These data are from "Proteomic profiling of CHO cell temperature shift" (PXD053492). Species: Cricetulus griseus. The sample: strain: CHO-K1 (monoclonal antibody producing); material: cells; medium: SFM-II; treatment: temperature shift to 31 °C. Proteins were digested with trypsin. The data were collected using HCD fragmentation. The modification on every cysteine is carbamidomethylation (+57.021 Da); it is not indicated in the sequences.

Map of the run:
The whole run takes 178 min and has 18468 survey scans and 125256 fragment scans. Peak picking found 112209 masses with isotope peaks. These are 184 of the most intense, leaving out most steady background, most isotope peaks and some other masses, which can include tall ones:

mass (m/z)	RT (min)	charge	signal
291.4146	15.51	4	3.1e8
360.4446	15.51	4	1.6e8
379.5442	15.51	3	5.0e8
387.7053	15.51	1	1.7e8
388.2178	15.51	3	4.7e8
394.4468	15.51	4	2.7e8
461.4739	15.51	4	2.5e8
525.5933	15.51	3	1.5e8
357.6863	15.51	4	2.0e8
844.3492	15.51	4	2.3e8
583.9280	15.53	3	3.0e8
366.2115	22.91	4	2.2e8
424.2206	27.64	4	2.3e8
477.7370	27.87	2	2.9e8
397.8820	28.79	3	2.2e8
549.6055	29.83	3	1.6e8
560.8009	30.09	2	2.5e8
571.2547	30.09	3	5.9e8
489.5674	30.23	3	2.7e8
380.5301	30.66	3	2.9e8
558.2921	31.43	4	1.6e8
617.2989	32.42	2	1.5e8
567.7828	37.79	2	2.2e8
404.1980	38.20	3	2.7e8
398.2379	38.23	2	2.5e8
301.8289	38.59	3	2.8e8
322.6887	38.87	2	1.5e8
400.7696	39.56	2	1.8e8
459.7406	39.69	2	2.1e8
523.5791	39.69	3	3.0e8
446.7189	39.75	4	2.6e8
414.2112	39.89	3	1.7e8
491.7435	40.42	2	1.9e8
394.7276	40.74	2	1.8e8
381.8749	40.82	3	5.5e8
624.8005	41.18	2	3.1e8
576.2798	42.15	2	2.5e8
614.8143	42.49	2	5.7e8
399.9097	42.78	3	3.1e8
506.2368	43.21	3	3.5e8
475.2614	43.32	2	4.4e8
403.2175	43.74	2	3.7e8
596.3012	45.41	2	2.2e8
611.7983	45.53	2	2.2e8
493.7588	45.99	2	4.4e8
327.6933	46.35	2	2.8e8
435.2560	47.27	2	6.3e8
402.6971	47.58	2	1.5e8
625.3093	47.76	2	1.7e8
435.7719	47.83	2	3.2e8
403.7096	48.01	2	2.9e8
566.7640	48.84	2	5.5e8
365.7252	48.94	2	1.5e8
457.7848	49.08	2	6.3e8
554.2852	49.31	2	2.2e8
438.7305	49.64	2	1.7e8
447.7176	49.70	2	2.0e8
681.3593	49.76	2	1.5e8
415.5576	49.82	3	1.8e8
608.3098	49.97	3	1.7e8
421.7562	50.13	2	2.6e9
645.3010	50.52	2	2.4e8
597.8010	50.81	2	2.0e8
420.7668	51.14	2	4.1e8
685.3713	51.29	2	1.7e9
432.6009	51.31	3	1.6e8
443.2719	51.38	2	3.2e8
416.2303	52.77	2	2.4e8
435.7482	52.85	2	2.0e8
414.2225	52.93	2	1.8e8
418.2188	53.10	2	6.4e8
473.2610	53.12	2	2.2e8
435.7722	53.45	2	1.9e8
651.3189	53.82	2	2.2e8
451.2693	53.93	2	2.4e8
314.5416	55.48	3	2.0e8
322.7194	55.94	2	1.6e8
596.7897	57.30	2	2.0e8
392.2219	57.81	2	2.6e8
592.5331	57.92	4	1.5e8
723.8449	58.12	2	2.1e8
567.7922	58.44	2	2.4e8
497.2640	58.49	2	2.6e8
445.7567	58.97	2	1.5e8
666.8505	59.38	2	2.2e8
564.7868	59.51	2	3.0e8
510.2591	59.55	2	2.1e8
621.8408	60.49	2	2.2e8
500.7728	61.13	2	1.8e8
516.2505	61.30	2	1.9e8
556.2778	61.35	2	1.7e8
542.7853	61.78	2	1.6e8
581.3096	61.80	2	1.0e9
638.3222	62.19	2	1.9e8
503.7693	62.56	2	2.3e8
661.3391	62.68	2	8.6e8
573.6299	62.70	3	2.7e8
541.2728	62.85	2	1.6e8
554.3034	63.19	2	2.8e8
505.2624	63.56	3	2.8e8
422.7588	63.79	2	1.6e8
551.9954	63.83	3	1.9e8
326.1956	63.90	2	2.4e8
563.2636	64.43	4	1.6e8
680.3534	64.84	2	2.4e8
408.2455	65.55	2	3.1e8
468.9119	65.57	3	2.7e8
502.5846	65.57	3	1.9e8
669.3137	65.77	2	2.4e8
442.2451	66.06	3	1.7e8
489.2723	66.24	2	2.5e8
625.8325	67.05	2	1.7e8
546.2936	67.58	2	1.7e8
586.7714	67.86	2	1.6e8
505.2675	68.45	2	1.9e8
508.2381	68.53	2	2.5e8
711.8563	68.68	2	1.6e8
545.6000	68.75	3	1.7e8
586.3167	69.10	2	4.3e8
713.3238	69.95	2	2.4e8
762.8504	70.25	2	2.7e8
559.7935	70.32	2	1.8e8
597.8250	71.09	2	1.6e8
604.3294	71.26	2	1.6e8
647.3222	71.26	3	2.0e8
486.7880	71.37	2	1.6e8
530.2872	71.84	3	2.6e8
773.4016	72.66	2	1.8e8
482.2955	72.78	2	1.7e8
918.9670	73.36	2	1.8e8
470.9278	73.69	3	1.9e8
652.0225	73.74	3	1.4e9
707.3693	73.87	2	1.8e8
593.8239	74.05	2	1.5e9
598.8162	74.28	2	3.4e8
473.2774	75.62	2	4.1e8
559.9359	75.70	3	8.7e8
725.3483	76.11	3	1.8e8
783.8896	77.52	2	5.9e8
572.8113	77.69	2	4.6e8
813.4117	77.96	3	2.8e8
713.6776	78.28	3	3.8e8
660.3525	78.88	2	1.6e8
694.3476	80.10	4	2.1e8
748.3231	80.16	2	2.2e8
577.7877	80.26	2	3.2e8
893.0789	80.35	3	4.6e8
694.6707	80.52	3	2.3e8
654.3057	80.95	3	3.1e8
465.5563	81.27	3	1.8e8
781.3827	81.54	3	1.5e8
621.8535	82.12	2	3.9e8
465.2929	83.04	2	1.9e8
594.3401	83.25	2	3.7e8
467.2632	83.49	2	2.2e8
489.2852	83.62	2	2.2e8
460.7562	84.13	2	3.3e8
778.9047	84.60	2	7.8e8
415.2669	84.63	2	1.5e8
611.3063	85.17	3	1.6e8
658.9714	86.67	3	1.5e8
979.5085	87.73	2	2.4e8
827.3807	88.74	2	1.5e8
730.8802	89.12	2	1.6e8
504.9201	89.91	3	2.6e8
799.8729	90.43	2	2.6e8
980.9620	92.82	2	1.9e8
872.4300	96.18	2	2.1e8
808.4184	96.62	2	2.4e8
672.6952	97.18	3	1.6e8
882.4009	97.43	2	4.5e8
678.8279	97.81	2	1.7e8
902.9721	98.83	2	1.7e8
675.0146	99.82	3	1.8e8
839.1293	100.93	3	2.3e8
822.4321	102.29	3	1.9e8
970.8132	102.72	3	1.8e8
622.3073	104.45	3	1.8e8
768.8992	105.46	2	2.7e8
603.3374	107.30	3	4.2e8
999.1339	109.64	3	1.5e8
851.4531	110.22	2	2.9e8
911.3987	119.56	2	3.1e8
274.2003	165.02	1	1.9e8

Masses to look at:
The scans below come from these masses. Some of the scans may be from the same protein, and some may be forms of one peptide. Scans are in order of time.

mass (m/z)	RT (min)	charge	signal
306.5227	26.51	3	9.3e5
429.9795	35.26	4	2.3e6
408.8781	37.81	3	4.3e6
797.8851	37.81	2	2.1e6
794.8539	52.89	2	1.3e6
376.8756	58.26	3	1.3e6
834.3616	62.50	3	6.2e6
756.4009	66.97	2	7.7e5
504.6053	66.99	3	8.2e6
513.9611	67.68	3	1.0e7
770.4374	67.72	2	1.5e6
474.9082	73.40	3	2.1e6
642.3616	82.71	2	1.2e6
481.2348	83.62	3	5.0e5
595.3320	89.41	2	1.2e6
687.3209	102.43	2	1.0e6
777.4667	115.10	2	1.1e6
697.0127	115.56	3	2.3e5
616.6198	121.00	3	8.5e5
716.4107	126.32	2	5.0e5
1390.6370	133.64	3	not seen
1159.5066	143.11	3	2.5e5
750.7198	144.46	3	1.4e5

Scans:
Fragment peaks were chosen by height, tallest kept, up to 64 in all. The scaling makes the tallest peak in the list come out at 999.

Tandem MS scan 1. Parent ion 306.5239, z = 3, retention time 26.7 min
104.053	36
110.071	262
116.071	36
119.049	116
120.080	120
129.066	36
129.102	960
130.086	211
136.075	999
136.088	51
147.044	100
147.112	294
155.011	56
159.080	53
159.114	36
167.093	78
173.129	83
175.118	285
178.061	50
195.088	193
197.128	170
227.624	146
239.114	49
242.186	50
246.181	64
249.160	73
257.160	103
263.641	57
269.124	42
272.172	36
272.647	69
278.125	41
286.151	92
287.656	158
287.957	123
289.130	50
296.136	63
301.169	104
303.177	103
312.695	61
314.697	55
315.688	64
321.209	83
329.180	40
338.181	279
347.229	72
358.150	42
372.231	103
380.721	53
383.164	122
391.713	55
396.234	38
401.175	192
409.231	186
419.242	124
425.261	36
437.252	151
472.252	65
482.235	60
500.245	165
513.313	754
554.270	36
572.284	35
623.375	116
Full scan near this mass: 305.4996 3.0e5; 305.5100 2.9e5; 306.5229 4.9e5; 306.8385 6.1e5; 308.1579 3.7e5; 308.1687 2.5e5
Labelled peaks:
- y1, 175.118
- y2, 272.172
- y3, 419.242
- b2, 242.186
- b6++, 372.231
- b5-H2O++, 314.697
- imm. F, 120.080
Likeliest peptide: KLKEFPR (weak); alternatively RLSDKGLK as its M+1 isotope (very weak)
More than one peptide fits the precursor and some of the fragments.
Source protein: Leucine-rich repeats and calponin homology (CH) domain containing 1 (A0A8C2MQZ7), if the peptide is right
Likely also present: TGHYLTVK (3+), giving y1 147.112, y2 246.181, b3 296.136, y3 347.229, b5 572.284, y5 623.375

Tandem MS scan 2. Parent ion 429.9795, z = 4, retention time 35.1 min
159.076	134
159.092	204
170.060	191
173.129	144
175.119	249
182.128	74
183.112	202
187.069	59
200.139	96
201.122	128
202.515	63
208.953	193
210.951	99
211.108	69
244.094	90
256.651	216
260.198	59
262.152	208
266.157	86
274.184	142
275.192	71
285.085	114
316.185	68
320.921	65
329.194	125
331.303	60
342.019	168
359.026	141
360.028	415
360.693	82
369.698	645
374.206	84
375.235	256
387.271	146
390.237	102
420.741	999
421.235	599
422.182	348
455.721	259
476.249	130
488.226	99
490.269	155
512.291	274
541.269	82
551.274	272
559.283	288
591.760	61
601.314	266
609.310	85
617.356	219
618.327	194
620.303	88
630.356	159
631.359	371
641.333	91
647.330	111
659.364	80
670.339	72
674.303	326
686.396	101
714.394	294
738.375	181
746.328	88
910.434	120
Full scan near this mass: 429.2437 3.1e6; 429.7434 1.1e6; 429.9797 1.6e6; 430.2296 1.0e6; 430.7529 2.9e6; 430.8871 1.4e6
Labelled peaks:
- y1, 175.119
- y2, 262.152
- y3, 375.235
- y4, 512.291
- y4++, 256.651
- y5, 641.333
- y6++, 369.698
- y8, 910.434
- y8++, 455.721
- y11++, 620.303
- y13++, 738.375
- b9++, 490.269
- y6-H2O++, 360.693
Likeliest peptide: LKHVESIGDPEHISR (very strong)
Source protein: Alpha-2-macroglobulin receptor-associated protein (Lrpap1, A0A8C2MNG9)

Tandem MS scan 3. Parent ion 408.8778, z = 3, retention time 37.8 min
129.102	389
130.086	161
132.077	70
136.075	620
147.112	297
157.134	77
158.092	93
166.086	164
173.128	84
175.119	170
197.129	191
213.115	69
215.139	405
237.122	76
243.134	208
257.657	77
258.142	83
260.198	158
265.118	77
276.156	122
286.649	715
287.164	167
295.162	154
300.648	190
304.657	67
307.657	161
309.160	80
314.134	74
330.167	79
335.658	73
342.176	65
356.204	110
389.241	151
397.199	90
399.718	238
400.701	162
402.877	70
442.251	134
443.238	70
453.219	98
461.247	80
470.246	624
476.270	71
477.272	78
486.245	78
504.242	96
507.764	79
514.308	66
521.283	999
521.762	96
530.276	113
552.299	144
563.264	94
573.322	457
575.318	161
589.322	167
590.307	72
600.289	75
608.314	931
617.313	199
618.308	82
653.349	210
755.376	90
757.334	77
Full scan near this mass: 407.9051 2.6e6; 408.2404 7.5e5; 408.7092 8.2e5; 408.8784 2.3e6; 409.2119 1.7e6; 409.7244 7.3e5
Labelled peaks:
- y1, 175.119
- y4, 521.283
- y5, 608.314
- y5++, 304.657
- y6, 755.376
- b4, 470.246
- b5, 617.313
- y1-NH3, 158.092
- y5-H2O, 590.307
- b4-NH3, 453.219
- b5-NH3, 600.289
- prec-H2O+++, 402.877
Likeliest peptide: QIMPFSMKSR (strong)
Source protein: Uncharacterized protein (A0A8C2N6Z8)

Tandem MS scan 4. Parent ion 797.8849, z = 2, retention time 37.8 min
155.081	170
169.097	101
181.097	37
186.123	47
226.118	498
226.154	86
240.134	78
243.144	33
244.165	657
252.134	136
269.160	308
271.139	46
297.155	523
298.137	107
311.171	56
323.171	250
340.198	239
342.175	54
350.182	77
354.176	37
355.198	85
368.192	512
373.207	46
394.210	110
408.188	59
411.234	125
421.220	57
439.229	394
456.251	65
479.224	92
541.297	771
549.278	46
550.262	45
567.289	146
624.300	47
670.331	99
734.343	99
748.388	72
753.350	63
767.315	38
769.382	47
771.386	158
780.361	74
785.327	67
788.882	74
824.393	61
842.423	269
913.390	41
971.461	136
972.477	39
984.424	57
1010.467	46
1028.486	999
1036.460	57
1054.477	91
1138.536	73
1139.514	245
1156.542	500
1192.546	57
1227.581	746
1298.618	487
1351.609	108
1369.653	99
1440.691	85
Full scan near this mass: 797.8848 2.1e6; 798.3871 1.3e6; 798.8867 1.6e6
Labelled peaks:
- y2, 244.165
- y3, 373.207
- y5, 541.297
- y7, 771.386
- y8, 842.423
- y9, 971.461
- y10, 1028.486
- y11, 1156.542
- y12, 1227.581
- y13, 1298.618
- y14, 1369.653
- y15, 1440.691
- y16++, 769.382
- b2, 155.081
- b3, 226.118
- b4, 297.155
- b5, 368.192
- b6, 439.229
- b7, 567.289
- b9, 753.350
- b10, 824.393
- b12, 1054.477
- b15, 1351.609
- y2-H2O, 226.154
- y3-H2O, 355.198
- y10-H2O, 1010.467
- y11-H2O, 1138.536
- y11-NH3, 1139.514
- b5-H2O, 350.182
- b6-H2O, 421.220
- b7-H2O, 549.278
- b7-NH3, 550.262
- b12-H2O, 1036.460
- a4, 269.160
- a5, 340.198
- a6, 411.234
- prec-H2O++, 788.882
- int. PA, 169.097
- int. PAA, 240.134
- int. AAQ, 271.139
- int. EPA, 298.137
- int. PAAA, 311.171
- int. AAAQ, 342.175
Likeliest peptide: GPAAAAQGEATEPAEPK (very strong)
Source protein: Ubiquilin-2 isoform X2 (Ubqln2, A0A9J7GK18)

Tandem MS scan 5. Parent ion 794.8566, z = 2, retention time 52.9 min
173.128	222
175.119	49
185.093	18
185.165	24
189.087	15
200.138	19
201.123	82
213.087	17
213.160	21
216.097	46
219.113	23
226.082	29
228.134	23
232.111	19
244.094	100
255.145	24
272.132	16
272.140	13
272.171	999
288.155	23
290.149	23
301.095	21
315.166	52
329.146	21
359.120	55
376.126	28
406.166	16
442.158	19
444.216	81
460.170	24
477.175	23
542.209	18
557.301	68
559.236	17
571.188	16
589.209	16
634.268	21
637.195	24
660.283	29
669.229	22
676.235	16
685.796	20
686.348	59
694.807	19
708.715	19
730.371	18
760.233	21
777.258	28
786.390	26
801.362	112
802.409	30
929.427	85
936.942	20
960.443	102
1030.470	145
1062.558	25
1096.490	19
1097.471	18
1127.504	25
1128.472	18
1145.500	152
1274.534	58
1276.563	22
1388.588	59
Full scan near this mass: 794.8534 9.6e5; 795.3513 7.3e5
Labelled peaks:
- y1, 175.119
- y2, 272.171
- y5, 557.301
- y6, 686.348
- y7, 801.362
- y8, 929.427
- y9, 1030.470
- y11, 1274.534
- y12, 1388.588
- y12++, 694.807
- b2, 201.123
- b3, 315.166
- b4, 444.216
- b5, 559.236
- b6, 660.283
- b10, 1145.500
- y2-NH3, 255.145
- y12-H2O++, 685.796
- b5-NH3, 542.209
- b10-H2O, 1127.504
- b10-NH3, 1128.472
- a2, 173.128
- int. DP-CO, 185.093
- int. LN-CO, 200.138
- int. DP, 213.087
- int. NE-CO, 216.097
- int. NE-H2O, 226.082
- int. LN, 228.134
- int. NE, 244.094
- int. NED, 359.120
- int. NEDT, 460.170
Likeliest peptide: SLNEDTQDELGDPR (very strong)
Source protein: Alpha-2-macroglobulin receptor-associated protein (Lrpap1, A0A8C2MNG9)

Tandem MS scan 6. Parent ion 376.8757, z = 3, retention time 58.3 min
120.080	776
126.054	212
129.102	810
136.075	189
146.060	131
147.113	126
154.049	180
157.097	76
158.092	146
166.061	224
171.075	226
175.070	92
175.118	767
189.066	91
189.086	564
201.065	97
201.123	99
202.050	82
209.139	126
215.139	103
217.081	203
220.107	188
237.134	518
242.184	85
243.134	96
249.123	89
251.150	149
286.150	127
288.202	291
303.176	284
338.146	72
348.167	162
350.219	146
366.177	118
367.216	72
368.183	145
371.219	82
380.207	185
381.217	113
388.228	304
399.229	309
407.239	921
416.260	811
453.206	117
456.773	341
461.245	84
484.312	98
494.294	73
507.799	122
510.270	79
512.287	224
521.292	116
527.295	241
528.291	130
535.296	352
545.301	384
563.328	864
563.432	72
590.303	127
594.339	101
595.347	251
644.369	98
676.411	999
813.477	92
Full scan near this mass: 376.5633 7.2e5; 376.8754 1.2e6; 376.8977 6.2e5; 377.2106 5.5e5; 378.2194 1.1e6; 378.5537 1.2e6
Labelled peaks:
- y1, 175.118
- y2, 303.176
- y3, 416.260
- y4, 563.328
- y5, 676.411
- y6, 813.477
- y6++, 407.239
- y7++, 456.773
- y8++, 521.292
- b2, 217.081
- b4, 453.206
- y1-NH3, 158.092
- y2-NH3, 286.150
- y3-NH3, 399.229
- y8-H2O++, 512.287
- a2, 189.086
- int. VH-CO, 209.139
- int. VH, 237.134
- int. HL, 251.150
- int. EVH-H2O, 348.167
- int. VHL, 350.219
- int. EVH, 366.177
- imm. F, 120.080
Likeliest peptide: SEVHLFLQR (very strong)
Source protein: Superkiller complex protein 2 (Skiv2l, A0A9J7H9J6)

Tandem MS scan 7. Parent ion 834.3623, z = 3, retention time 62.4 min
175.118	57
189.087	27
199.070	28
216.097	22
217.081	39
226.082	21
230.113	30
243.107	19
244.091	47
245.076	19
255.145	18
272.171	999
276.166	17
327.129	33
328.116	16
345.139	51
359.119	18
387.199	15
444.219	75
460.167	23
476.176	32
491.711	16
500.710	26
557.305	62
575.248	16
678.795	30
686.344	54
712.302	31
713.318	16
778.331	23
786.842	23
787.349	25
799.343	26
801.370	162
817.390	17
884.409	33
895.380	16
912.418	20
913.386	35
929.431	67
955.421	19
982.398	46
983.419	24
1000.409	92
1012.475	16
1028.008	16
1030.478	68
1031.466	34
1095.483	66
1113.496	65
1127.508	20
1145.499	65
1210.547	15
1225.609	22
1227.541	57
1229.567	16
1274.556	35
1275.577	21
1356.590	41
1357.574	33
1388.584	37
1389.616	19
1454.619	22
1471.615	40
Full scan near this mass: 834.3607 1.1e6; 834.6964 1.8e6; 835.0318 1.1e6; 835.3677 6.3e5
Compared with scan 5, the neutral mass is about 912.37 Da heavier. Shared peaks include scan 5's y2, y5, y6, y7, y8, y9, y11 and y12. Moved by the same mass: that scan's b2 to 1113.496 (b10 here), b3 to 1227.541 (b11 here), b4 to 1356.590 (b12 here), b5 to 1471.615 (b13 here).
Labelled peaks:
- y1, 175.118
- y2, 272.171
- y3, 387.199
- y4, 444.219
- y5, 557.305
- y6, 686.344
- y7, 801.370
- y8, 929.431
- y9, 1030.478
- y10, 1145.499
- y11, 1274.556
- y12, 1388.584
- b2, 217.081
- b3, 345.139
- b4, 476.176
- b5, 575.248
- b6, 712.302
- b7, 799.343
- b8, 913.386
- b9, 1000.409
- b9++, 500.710
- b10, 1113.496
- b11, 1227.541
- b12, 1356.590
- b12++, 678.795
- b13, 1471.615
- b14++, 786.842
- y2-NH3, 255.145
- y9-H2O, 1012.475
- y10-H2O, 1127.508
- y17-NH3++, 955.421
- b2-H2O, 199.070
- b3-H2O, 327.129
- b3-NH3, 328.116
- b9-H2O, 982.398
- b9-H2O++, 491.711
- b10-H2O, 1095.483
- a2, 189.087
- int. NE-CO, 216.097
- int. NE-H2O, 226.082
- int. TQ, 230.113
- int. NE, 244.091
- int. ED, 245.076
- int. NED, 359.119
- int. NEDT, 460.167
- b14++ 13C, 787.349
Likeliest peptide: DTQMVHSNSLNEDTQDELGDPR (very strong)
Source protein: Alpha-2-macroglobulin receptor-associated protein (Lrpap1, A0A8C2MNG9)

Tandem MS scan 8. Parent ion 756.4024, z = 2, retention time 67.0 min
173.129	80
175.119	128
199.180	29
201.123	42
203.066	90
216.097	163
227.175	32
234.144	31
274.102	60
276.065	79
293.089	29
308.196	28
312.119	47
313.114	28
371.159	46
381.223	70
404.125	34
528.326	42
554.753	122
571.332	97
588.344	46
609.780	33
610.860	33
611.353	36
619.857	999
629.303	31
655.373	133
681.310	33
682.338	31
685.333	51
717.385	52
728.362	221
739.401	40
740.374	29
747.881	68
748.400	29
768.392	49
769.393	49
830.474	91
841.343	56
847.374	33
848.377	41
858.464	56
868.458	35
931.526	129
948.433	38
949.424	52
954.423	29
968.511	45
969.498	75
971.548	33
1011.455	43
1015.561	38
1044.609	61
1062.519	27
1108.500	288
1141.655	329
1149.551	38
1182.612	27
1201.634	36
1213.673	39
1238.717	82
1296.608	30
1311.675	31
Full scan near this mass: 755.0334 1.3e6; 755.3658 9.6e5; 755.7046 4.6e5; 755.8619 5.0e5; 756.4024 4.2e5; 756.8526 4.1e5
Labelled peaks:
- y1, 175.119
- y5, 588.344
- y6, 717.385
- y7, 830.474
- y8, 931.526
- y9, 1044.609
- y10, 1141.655
- y10++, 571.332
- y11, 1238.717
- y11++, 619.857
- y12++, 655.373
- b2, 203.066
- b3, 274.102
- b4, 371.159
- b7, 682.338
- y11-H2O++, 610.860
- y11-NH3++, 611.353
- prec-NH3++, 747.881
- int. PPL, 308.196
Likeliest peptide: SDAPPLTLEGIKDR (very strong)
Source protein: Acyl carrier protein (Ndufab1, G3IIU8)

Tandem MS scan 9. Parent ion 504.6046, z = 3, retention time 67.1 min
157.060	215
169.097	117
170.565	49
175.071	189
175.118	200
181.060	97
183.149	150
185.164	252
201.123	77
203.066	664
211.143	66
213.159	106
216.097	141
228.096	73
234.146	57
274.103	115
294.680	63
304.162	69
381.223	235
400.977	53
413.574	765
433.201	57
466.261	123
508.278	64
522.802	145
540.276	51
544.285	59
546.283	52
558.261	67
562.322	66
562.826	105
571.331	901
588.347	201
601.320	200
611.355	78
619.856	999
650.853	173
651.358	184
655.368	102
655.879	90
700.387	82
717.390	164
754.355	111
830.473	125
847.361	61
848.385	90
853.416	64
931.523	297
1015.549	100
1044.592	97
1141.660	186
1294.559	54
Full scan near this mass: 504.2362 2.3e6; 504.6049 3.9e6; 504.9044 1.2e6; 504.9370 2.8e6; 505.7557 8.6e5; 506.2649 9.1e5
The same neutral mass as scan 8, at another charge and at about the same time. Recurring here: scan 8's y6, y7, y8, y9, y10, y10++, y11++ and y12++.
Labelled peaks:
- y1, 175.118
- y5, 588.347
- y5++, 294.680
- y6, 717.390
- y7, 830.473
- y8, 931.523
- y8++, 466.261
- y9, 1044.592
- y9++, 522.802
- y10, 1141.660
- y10++, 571.331
- y11++, 619.856
- y11+++, 413.574
- y12++, 655.368
- b2, 203.066
- b3, 274.103
- y10-H2O++, 562.322
- y10-NH3++, 562.826
- y11-NH3++, 611.355
- a2, 175.071
- int. AP, 169.097
- int. PL-CO, 183.149
- int. PL, 211.143
Likeliest peptide: SDAPPLTLEGIKDR (very strong)
Source protein: Acyl carrier protein (Ndufab1, G3IIU8)

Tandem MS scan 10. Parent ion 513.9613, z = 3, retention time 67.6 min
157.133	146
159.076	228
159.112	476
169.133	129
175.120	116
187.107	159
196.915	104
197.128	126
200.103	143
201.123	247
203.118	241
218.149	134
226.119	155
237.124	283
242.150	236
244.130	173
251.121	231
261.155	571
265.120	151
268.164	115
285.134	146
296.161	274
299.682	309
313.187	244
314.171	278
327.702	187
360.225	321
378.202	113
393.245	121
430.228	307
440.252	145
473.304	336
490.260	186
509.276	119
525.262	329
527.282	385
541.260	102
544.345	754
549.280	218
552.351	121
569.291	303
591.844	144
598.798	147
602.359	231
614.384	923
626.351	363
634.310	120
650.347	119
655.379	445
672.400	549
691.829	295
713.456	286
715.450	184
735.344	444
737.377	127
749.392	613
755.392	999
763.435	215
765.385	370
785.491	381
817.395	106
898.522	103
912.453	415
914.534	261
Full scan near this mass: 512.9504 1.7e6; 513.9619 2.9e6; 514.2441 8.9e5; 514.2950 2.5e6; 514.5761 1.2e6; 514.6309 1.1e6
Labelled peaks:
- y2, 261.155
- y3, 360.225
- y4, 473.304
- y5, 544.345
- y6, 672.400
- y7, 785.491
- y7++, 393.245
- y8, 914.534
- b2, 187.107
- b4, 430.228
- b5, 527.282
- b6, 626.351
- b7, 755.392
- b7++, 378.202
- y2-NH3, 244.130
- y6-NH3, 655.379
- b5-H2O, 509.276
- b7-H2O, 737.377
- b9-NH3++, 490.260
- a2, 159.112
- int. PV-CO, 169.133
- int. PV, 197.128
- int. QA, 200.103
- int. IQ, 242.150
- int. IQA, 313.187
- int. VKDP, 440.252
Likeliest peptide: SVKDPVEIQALVNK (very strong)
Source protein: Complex 1 LYR protein containing protein (Lyrm4, A0A061I9L9)

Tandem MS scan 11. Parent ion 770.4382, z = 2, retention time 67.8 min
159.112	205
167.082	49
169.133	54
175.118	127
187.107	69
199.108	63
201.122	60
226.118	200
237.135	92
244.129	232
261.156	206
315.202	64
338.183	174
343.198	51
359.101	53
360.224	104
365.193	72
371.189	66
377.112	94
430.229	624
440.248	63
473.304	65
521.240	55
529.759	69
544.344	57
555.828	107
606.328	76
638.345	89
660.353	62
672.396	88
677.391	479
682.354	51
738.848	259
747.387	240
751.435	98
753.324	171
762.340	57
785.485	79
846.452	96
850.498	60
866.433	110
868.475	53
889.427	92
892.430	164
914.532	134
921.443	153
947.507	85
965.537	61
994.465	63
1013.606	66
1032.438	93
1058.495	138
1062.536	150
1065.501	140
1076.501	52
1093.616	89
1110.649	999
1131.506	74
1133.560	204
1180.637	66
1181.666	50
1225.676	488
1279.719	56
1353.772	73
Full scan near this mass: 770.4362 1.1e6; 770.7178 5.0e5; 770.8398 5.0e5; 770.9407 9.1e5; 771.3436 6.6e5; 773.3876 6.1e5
The same neutral mass as scan 10, in a different charge state and at about the same time. The peaks in common include scan 10's b4, y2, y3, y4, y5, y6, y7 and y8.
Labelled peaks:
- y2, 261.156
- y3, 360.224
- y4, 473.304
- y5, 544.344
- y6, 672.396
- y7, 785.485
- y8, 914.532
- y9, 1013.606
- y10, 1110.649
- y10++, 555.828
- y11, 1225.676
- y12, 1353.772
- y12++, 677.391
- b2, 187.107
- b3, 315.202
- b4, 430.229
- b8, 868.475
- b12, 1279.719
- y2-NH3, 244.129
- y3-NH3, 343.198
- y10-NH3, 1093.616
- a2, 159.112
- int. EIQ, 371.189
- int. VKDP, 440.248
- int. PVEIQA, 638.345
Likeliest peptide: SVKDPVEIQALVNK (very strong)
Source protein: Complex 1 LYR protein containing protein (Lyrm4, A0A061I9L9)
Likely also present: VHQLQGNDPSVADTVSAEEALK (3+), giving b2 237.135, b3 365.193, y6 660.353, y7 747.387, y8 846.452, b8 892.430, y9 947.507, y10 1062.536, y11 1133.560

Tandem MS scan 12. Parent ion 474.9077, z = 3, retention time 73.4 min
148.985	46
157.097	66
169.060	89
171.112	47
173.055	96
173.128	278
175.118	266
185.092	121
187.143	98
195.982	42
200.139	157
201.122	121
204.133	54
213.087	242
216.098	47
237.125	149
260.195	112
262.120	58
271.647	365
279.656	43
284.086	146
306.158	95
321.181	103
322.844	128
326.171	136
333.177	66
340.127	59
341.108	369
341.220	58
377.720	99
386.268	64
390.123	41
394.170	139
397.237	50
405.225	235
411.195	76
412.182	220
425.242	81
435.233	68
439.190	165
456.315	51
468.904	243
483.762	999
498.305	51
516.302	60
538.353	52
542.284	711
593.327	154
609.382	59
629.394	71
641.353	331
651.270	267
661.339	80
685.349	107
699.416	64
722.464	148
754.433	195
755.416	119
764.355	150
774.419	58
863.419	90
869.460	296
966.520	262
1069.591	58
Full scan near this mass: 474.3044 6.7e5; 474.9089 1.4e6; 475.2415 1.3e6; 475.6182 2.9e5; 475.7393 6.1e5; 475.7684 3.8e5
Labelled peaks:
- y1, 175.118
- y2, 306.158
- y3, 405.225
- y4, 542.284
- y4++, 271.647
- y5, 641.353
- y5++, 321.181
- y6, 754.433
- y6++, 377.720
- y7, 869.460
- y7++, 435.233
- y8, 966.520
- y8++, 483.762
- b2-NH3, 169.060
- b3-NH3, 284.086
- b4-H2O, 340.127
- b4-NH3, 341.108
- b5-H2O, 439.190
- b7-H2O, 651.270
- b8-H2O, 764.355
- b9-H2O, 863.419
- prec-H2O+++, 468.904
- int. GV, 157.097
- int. GD, 173.055
- int. PD-CO, 185.092
- int. PD, 213.087
- int. PDL, 326.171
Likeliest peptide: QGDGVPDLVHVMR (very strong)
Source protein: Protein phosphatase 1A (Ppm1a, A0A9J7G243)

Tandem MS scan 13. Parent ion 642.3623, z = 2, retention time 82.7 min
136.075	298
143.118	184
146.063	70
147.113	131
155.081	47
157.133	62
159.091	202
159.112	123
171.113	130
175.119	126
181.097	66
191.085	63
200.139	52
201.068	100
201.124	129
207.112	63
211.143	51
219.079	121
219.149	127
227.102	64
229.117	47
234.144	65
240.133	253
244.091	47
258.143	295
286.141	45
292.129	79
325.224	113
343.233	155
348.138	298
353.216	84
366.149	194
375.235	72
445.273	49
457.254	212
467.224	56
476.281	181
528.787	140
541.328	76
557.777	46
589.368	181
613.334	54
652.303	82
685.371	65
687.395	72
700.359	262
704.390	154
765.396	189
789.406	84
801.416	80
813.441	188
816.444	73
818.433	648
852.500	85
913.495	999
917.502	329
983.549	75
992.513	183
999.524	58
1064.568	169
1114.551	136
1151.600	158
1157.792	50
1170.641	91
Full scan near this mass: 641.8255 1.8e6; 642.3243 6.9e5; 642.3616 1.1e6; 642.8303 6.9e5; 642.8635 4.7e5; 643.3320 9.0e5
Labelled peaks:
- y1, 147.113
- y4, 445.273
- y6, 687.395
- y7, 816.444
- y8, 913.495
- y8++, 457.254
- y11, 1170.641
- b2, 171.113
- b3, 258.143
- y5-NH3, 541.328
- b3-H2O, 240.133
- b4-H2O, 353.216
- a2, 143.118
Likeliest peptide: LGSLPEEIGQLK (very strong)
Source protein: Leucine-rich repeats and calponin homology (CH) domain containing 1 (A0A8C2MQZ7)
Likely also present: MSFVNDLTVTR (2+), giving y1 175.119, b2 219.079, b3 366.149, y3 375.235, y4 476.281, y5 589.368, y6 704.390, y7 818.433, y8 917.502, y9 1064.568, y10 1151.600

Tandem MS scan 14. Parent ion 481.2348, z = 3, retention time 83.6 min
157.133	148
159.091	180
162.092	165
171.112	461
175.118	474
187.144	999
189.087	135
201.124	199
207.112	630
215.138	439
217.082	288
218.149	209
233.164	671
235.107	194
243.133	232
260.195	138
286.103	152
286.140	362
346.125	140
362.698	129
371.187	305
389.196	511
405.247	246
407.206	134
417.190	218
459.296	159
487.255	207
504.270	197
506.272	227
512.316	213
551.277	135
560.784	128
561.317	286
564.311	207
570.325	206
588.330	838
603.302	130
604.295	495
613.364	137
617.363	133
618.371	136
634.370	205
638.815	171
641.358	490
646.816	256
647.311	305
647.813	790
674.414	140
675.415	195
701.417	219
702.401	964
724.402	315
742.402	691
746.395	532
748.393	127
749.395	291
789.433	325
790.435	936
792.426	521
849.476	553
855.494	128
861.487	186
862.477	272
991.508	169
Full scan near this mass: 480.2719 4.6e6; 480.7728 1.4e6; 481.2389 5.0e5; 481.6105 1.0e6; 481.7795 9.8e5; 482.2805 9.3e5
Labelled peaks:
- y1, 175.118
- y3, 506.272
- y4, 634.370
- y5, 749.395
- y6, 862.477
- y7, 991.508
- y8++, 560.784
- y9++, 604.295
- y10++, 647.813
- b2, 235.107
- y7-H2O++, 487.255
- y10-H2O++, 638.815
- a2, 207.112
- int. SEE, 346.125
- imm. W, 159.091
Likeliest peptide: FSSEELDKLW(diox)R (strong)
Source protein: Alpha-2-macroglobulin receptor-associated protein (Lrpap1, A0A8C2MNG9)

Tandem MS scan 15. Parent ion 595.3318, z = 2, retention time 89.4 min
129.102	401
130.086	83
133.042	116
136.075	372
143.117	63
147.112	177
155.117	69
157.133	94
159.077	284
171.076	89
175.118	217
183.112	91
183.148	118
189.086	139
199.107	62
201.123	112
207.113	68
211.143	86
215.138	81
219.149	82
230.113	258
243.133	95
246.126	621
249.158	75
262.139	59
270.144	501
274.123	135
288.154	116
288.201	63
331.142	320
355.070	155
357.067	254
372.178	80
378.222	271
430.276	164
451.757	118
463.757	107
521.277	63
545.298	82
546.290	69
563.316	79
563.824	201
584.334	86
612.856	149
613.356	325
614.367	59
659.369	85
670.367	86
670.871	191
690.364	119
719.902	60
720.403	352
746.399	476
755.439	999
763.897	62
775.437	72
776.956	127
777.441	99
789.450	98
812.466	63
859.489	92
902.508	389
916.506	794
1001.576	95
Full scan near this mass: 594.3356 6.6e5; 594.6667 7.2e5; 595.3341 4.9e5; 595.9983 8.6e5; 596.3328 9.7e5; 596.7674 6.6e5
Labelled peaks:
- y1, 175.118
- y4, 430.276
- y5, 545.298
- y7, 755.439
- y7++, 378.222
- y8, 902.508
- y8++, 451.757
- y9, 1001.576
- b2, 189.086
- b3, 288.154
- b2-H2O, 171.076
- b3-H2O, 270.144
Likeliest peptide: STVFPLDGVVR (very strong)
Source protein: Germinal-center associated nuclear protein (Mcm3ap, G3H8X9)

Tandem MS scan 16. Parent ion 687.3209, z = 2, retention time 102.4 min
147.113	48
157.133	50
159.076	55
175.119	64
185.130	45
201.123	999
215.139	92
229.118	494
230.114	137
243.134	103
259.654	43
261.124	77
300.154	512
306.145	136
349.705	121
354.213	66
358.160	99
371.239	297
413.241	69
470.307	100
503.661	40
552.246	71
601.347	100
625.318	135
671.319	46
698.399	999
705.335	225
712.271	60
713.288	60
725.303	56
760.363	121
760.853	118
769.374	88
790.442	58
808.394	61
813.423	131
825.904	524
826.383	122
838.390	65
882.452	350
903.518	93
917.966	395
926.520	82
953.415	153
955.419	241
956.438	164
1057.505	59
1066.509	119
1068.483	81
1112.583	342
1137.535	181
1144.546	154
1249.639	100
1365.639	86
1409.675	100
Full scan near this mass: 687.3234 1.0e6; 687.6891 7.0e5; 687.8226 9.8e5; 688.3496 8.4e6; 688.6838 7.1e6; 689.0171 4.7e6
Labelled peaks:
- y1, 175.119
- y5, 713.288
- y6, 826.383
- y7, 955.419
- b2, 159.076
- b3, 306.145
- b9, 1068.483
Likeliest peptide: TGFLEIDEYMR (strong)
Source protein: a variant or close relative of Protein phosphatase 1A (Ppm1a, A0A9J7G243)

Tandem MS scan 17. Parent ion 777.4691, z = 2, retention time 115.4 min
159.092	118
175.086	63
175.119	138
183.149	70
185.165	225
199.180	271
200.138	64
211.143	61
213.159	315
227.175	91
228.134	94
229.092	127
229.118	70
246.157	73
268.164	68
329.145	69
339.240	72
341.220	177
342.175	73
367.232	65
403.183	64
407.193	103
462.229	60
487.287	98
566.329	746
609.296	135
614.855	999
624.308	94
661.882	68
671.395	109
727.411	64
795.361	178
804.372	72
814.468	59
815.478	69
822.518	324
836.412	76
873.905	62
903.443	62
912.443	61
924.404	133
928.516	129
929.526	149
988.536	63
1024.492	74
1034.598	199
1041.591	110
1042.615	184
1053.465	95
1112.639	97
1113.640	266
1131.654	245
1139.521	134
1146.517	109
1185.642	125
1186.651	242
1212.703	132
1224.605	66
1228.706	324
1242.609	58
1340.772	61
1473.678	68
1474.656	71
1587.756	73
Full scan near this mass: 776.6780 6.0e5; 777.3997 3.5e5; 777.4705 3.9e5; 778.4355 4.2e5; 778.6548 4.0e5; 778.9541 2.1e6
Labelled peaks:
- y1, 175.119
- y7, 822.518
- y9, 1034.598
- y10, 1131.654
- y10++, 566.329
- y11, 1228.706
- y11++, 614.855
- y12++, 671.395
- b2, 213.159
- y10-H2O, 1113.640
- a2, 185.165
- int. LP-CO, 183.149
- int. LN-CO, 200.138
- int. LP, 211.143
- int. LN, 228.134
- int. LNL, 341.220
- int. PPPD, 407.193
Likeliest peptide: LVLPPPDPLNLPLR (strong)
Source protein: Superkiller complex protein 2 (Skiv2l, A0A9J7H9J6)
Likely also present: NNLSFIETSALDSTNVEEAFK (3+), giving b2 229.092, b3 342.175, y7 836.412, y9 1024.492, y10 1139.521

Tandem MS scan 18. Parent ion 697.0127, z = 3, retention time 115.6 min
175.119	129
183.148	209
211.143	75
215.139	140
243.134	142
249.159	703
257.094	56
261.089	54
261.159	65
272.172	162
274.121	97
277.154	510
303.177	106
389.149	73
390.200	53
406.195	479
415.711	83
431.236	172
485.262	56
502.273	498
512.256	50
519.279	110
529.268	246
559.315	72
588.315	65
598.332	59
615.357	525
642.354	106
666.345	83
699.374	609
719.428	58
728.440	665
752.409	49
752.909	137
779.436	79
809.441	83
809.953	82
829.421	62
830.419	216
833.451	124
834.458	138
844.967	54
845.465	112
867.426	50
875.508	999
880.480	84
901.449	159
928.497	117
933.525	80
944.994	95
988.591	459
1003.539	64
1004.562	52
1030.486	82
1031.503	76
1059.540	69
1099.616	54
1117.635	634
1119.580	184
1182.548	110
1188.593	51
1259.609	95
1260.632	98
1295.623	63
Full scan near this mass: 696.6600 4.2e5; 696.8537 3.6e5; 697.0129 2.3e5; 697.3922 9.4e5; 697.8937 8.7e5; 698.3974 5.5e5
Labelled peaks:
- y1, 175.119
- y2, 272.172
- y4, 529.268
- y5, 642.354
- y6, 699.374
- y7, 830.419
- y7++, 415.711
- y8, 901.449
- y9, 1030.486
- y11, 1260.632
- b7, 829.421
- b8, 928.497
- b9, 1059.540
- b10, 1188.593
- b11, 1259.609
- y4-NH3, 512.256
- int. EAMG, 389.149
Likeliest peptide: LKTLEEDVMEAMGIQEPR (very strong)
Source protein: Large ribosomal subunit protein uL24m (Mrpl24, G3HG71)
Likely also present: YLELFLLAQQR (2+), giving b2 277.154, y2 303.177, b3 406.195, y3 431.236, y4 502.273, b4 519.279, y5 615.357, b5 666.345, y6 728.440, y7 875.508, y8 988.591, y9 1117.635

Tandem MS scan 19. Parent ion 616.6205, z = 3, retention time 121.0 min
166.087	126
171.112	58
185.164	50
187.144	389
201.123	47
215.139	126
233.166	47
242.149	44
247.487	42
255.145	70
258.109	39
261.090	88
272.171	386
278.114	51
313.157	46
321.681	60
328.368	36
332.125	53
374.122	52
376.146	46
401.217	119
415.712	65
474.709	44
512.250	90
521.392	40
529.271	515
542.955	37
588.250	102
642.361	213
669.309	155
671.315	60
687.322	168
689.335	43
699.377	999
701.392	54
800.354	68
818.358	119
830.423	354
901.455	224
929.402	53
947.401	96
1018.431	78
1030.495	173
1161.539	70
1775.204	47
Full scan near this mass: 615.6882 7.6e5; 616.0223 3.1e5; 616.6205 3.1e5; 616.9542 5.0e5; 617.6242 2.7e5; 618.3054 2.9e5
Relative to scan 18, the neutral mass is about 241.18 Da lighter. Recurring here: scan 18's y2, y4, y5, y6, y7, y7++, y8 and y9. Moved by the same mass: scan 18's b7 to 588.250 (b5 here), b8 to 687.322 (b6 here), b9 to 818.358 (b7 here), b10 to 947.401 (b8 here), b11 to 1018.431 (b9 here).
Labelled peaks:
- y2, 272.171
- y3, 401.217
- y4, 529.271
- y5, 642.361
- y5++, 321.681
- y6, 699.377
- y7, 830.423
- y7++, 415.712
- y8, 901.455
- y9, 1030.495
- y10, 1161.539
- b2, 215.139
- b5, 588.250
- b6, 687.322
- b7, 818.358
- b8, 947.401
- b9, 1018.431
- y2-NH3, 255.145
- y4-NH3, 512.250
- b6-H2O, 669.309
- b7-H2O, 800.354
- a2, 187.144
- int. GI, 171.112
- int. IQ, 242.149
- int. QE, 258.109
- int. ME, 261.090
- int. MEA, 332.125
Likeliest peptide: TLEEDVMEAMGIQEPR (very strong)
Source protein: Large ribosomal subunit protein uL24m (Mrpl24, G3HG71)

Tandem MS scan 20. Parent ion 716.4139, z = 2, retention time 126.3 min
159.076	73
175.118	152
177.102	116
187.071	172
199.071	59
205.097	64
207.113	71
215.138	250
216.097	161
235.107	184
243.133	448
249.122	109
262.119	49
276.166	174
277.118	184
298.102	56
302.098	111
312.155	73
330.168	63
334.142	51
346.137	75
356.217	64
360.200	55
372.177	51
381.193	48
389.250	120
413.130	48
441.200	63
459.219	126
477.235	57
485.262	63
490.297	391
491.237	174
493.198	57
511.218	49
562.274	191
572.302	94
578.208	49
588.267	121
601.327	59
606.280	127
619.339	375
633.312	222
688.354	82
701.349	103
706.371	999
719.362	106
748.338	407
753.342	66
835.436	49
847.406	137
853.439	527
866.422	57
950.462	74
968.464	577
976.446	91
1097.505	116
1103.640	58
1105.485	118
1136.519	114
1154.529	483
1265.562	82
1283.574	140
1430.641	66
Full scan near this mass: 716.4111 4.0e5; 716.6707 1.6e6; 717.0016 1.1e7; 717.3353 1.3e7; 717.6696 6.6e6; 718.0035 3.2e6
Labelled peaks:
- y10, 1103.640
- b2, 216.097
- b2-NH3, 199.071
- b3-NH3, 312.155
Likeliest peptide: SQIDQLVLIFAGK (weak)
Source protein: Ubiquilin-2 isoform X2 (Ubqln2, A0A9J7GK18), if the peptide is right
Likely also present: IEIESFFEGEDFSETLTR (3+), giving y1 175.118, b2 243.133, y2 276.166, b3 356.217, y3 389.250, b4 485.262, y4 490.297, y5 619.339, y6 706.371, b6 719.362, y7 853.439, y8 968.464, y9 1097.505, y10 1154.529, y11 1283.574, y12 1430.641

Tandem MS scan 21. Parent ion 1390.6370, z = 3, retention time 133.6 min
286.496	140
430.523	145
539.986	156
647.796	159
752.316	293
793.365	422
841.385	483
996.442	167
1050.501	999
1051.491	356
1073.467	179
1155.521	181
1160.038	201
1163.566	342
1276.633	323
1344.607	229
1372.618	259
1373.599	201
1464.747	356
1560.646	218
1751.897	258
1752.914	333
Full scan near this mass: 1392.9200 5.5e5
Labelled peaks:
- y7, 793.365
- y10, 1050.501
- y11, 1163.566
- y14, 1464.747
- y17, 1751.897
- b7, 841.385
- b12, 1344.607
- b14, 1560.646
- y17 13C, 1752.914
Likeliest peptide: IHQFEADPFDSGSEGPEGLGSCVSSLSTLIGTVAETSEEK as its M+2 isotope (weak)
Source protein: Germinal-center associated nuclear protein (Mcm3ap, G3H8X9), if the peptide is right

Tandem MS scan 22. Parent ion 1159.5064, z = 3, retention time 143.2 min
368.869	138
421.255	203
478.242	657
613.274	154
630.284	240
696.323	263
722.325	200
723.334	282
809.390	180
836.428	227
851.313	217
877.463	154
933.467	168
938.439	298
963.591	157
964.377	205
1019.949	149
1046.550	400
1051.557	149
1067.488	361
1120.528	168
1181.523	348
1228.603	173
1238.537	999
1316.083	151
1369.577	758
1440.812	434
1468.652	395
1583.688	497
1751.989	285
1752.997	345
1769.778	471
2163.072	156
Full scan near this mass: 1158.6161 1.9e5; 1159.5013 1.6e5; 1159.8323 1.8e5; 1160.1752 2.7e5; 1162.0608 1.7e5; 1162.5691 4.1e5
Labelled peaks:
- y3, 421.255
- y5, 696.323
- y6, 809.390
- y7, 938.439
- y8, 1067.488
- y9, 1181.523
- y10, 1238.537
- y11, 1369.577
- y12, 1468.652
- y13, 1583.688
- y14, 1769.778
- b7, 851.313
- b8, 964.377
Likeliest peptide: SEEDDQFIILACDGIWDVMGNEELCDFVR as its M+1 isotope (strong)
Source protein: Protein phosphatase 1A (Ppm1a, A0A9J7G243)

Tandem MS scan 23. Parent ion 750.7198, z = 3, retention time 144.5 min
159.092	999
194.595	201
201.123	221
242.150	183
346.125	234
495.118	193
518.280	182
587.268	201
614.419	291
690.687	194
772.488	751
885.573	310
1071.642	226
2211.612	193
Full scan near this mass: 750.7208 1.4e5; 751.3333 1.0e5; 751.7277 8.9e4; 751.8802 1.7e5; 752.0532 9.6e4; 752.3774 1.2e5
Labelled peaks:
- y5, 614.419
- y7, 772.488
- y8, 885.573
- y9, 1071.642
- b3, 346.125
- int. LS, 201.123
- int. LQ, 242.150
- imm. W, 159.092
Likeliest peptide: TEDIAEEDLYWLSALLQLK (strong)
Source protein: Germinal-center associated nuclear protein (Mcm3ap, G3H8X9)

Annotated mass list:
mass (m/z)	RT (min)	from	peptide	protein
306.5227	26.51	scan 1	KLKEFPR (uncertain)	Leucine-rich repeats and calponin homology (CH) domain containing 1 (A0A8C2MQZ7), if the peptide is right
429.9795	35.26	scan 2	LKHVESIGDPEHISR	Lrpap1
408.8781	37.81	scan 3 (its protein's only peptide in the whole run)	QIMPFSMKSR	Uncharacterized protein (A0A8C2N6Z8) (rests on one peptide)
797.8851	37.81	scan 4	GPAAAAQGEATEPAEPK	Ubqln2
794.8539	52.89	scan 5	SLNEDTQDELGDPR	Lrpap1
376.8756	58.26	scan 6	SEVHLFLQR	Skiv2l
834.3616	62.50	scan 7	DTQMVHSNSLNEDTQDELGDPR	Lrpap1
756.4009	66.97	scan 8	SDAPPLTLEGIKDR	Ndufab1
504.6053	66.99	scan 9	SDAPPLTLEGIKDR	Ndufab1
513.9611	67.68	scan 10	SVKDPVEIQALVNK	Lyrm4
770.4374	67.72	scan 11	SVKDPVEIQALVNK	Lyrm4
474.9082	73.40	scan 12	QGDGVPDLVHVMR	Ppm1a
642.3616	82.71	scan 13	LGSLPEEIGQLK	Leucine-rich repeats and calponin homology (CH) domain containing 1 (A0A8C2MQZ7)
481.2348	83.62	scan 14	FSSEELDKLW(diox)R	Lrpap1
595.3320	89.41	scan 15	STVFPLDGVVR	Mcm3ap
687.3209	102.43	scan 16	TGFLEIDEYMR	a variant or close relative of Ppm1a
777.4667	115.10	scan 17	LVLPPPDPLNLPLR	Skiv2l
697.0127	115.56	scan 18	LKTLEEDVMEAMGIQEPR	Mrpl24
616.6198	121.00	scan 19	TLEEDVMEAMGIQEPR	Mrpl24
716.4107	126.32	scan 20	SQIDQLVLIFAGK (uncertain)	Ubqln2, if the peptide is right
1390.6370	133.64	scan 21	IHQFEADPFDSGSEGPEGLGSCVSSLSTLIGTVAETSEEK as its M+2 isotope (uncertain)	Mcm3ap, if the peptide is right
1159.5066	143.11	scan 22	SEEDDQFIILACDGIWDVMGNEELCDFVR as its M+1 isotope	Ppm1a
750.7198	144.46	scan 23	TEDIAEEDLYWLSALLQLK	Mcm3ap

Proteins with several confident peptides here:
- Scans 2, 5, 7 and 14: 4 peptides of Alpha-2-macroglobulin receptor-associated protein (Lrpap1, A0A8C2MNG9). These scans cover residues 132-153, 167-177 and 308-322 of its 360 residues.
- Scans 6 and 17: 2 peptides of Superkiller complex protein 2 (Skiv2l, A0A9J7H9J6). These scans cover residues 7-20 and 604-612 of its 1253 residues.
- Scans 12, 16 and 22: 3 peptides of Protein phosphatase 1A (Ppm1a, A0A9J7G243) or of its close relatives.
- Scans 15 and 23: 2 peptides of Germinal-center associated nuclear protein (Mcm3ap, G3H8X9). These scans cover residues 895-905 and 1464-1482 of its 1979 residues. Scan 21 may belong here too.
- Scans 18 and 19: 2 peptides of Large ribosomal subunit protein uL24m (Mrpl24, G3HG71). These scans cover residues 191-208 of its 216 residues.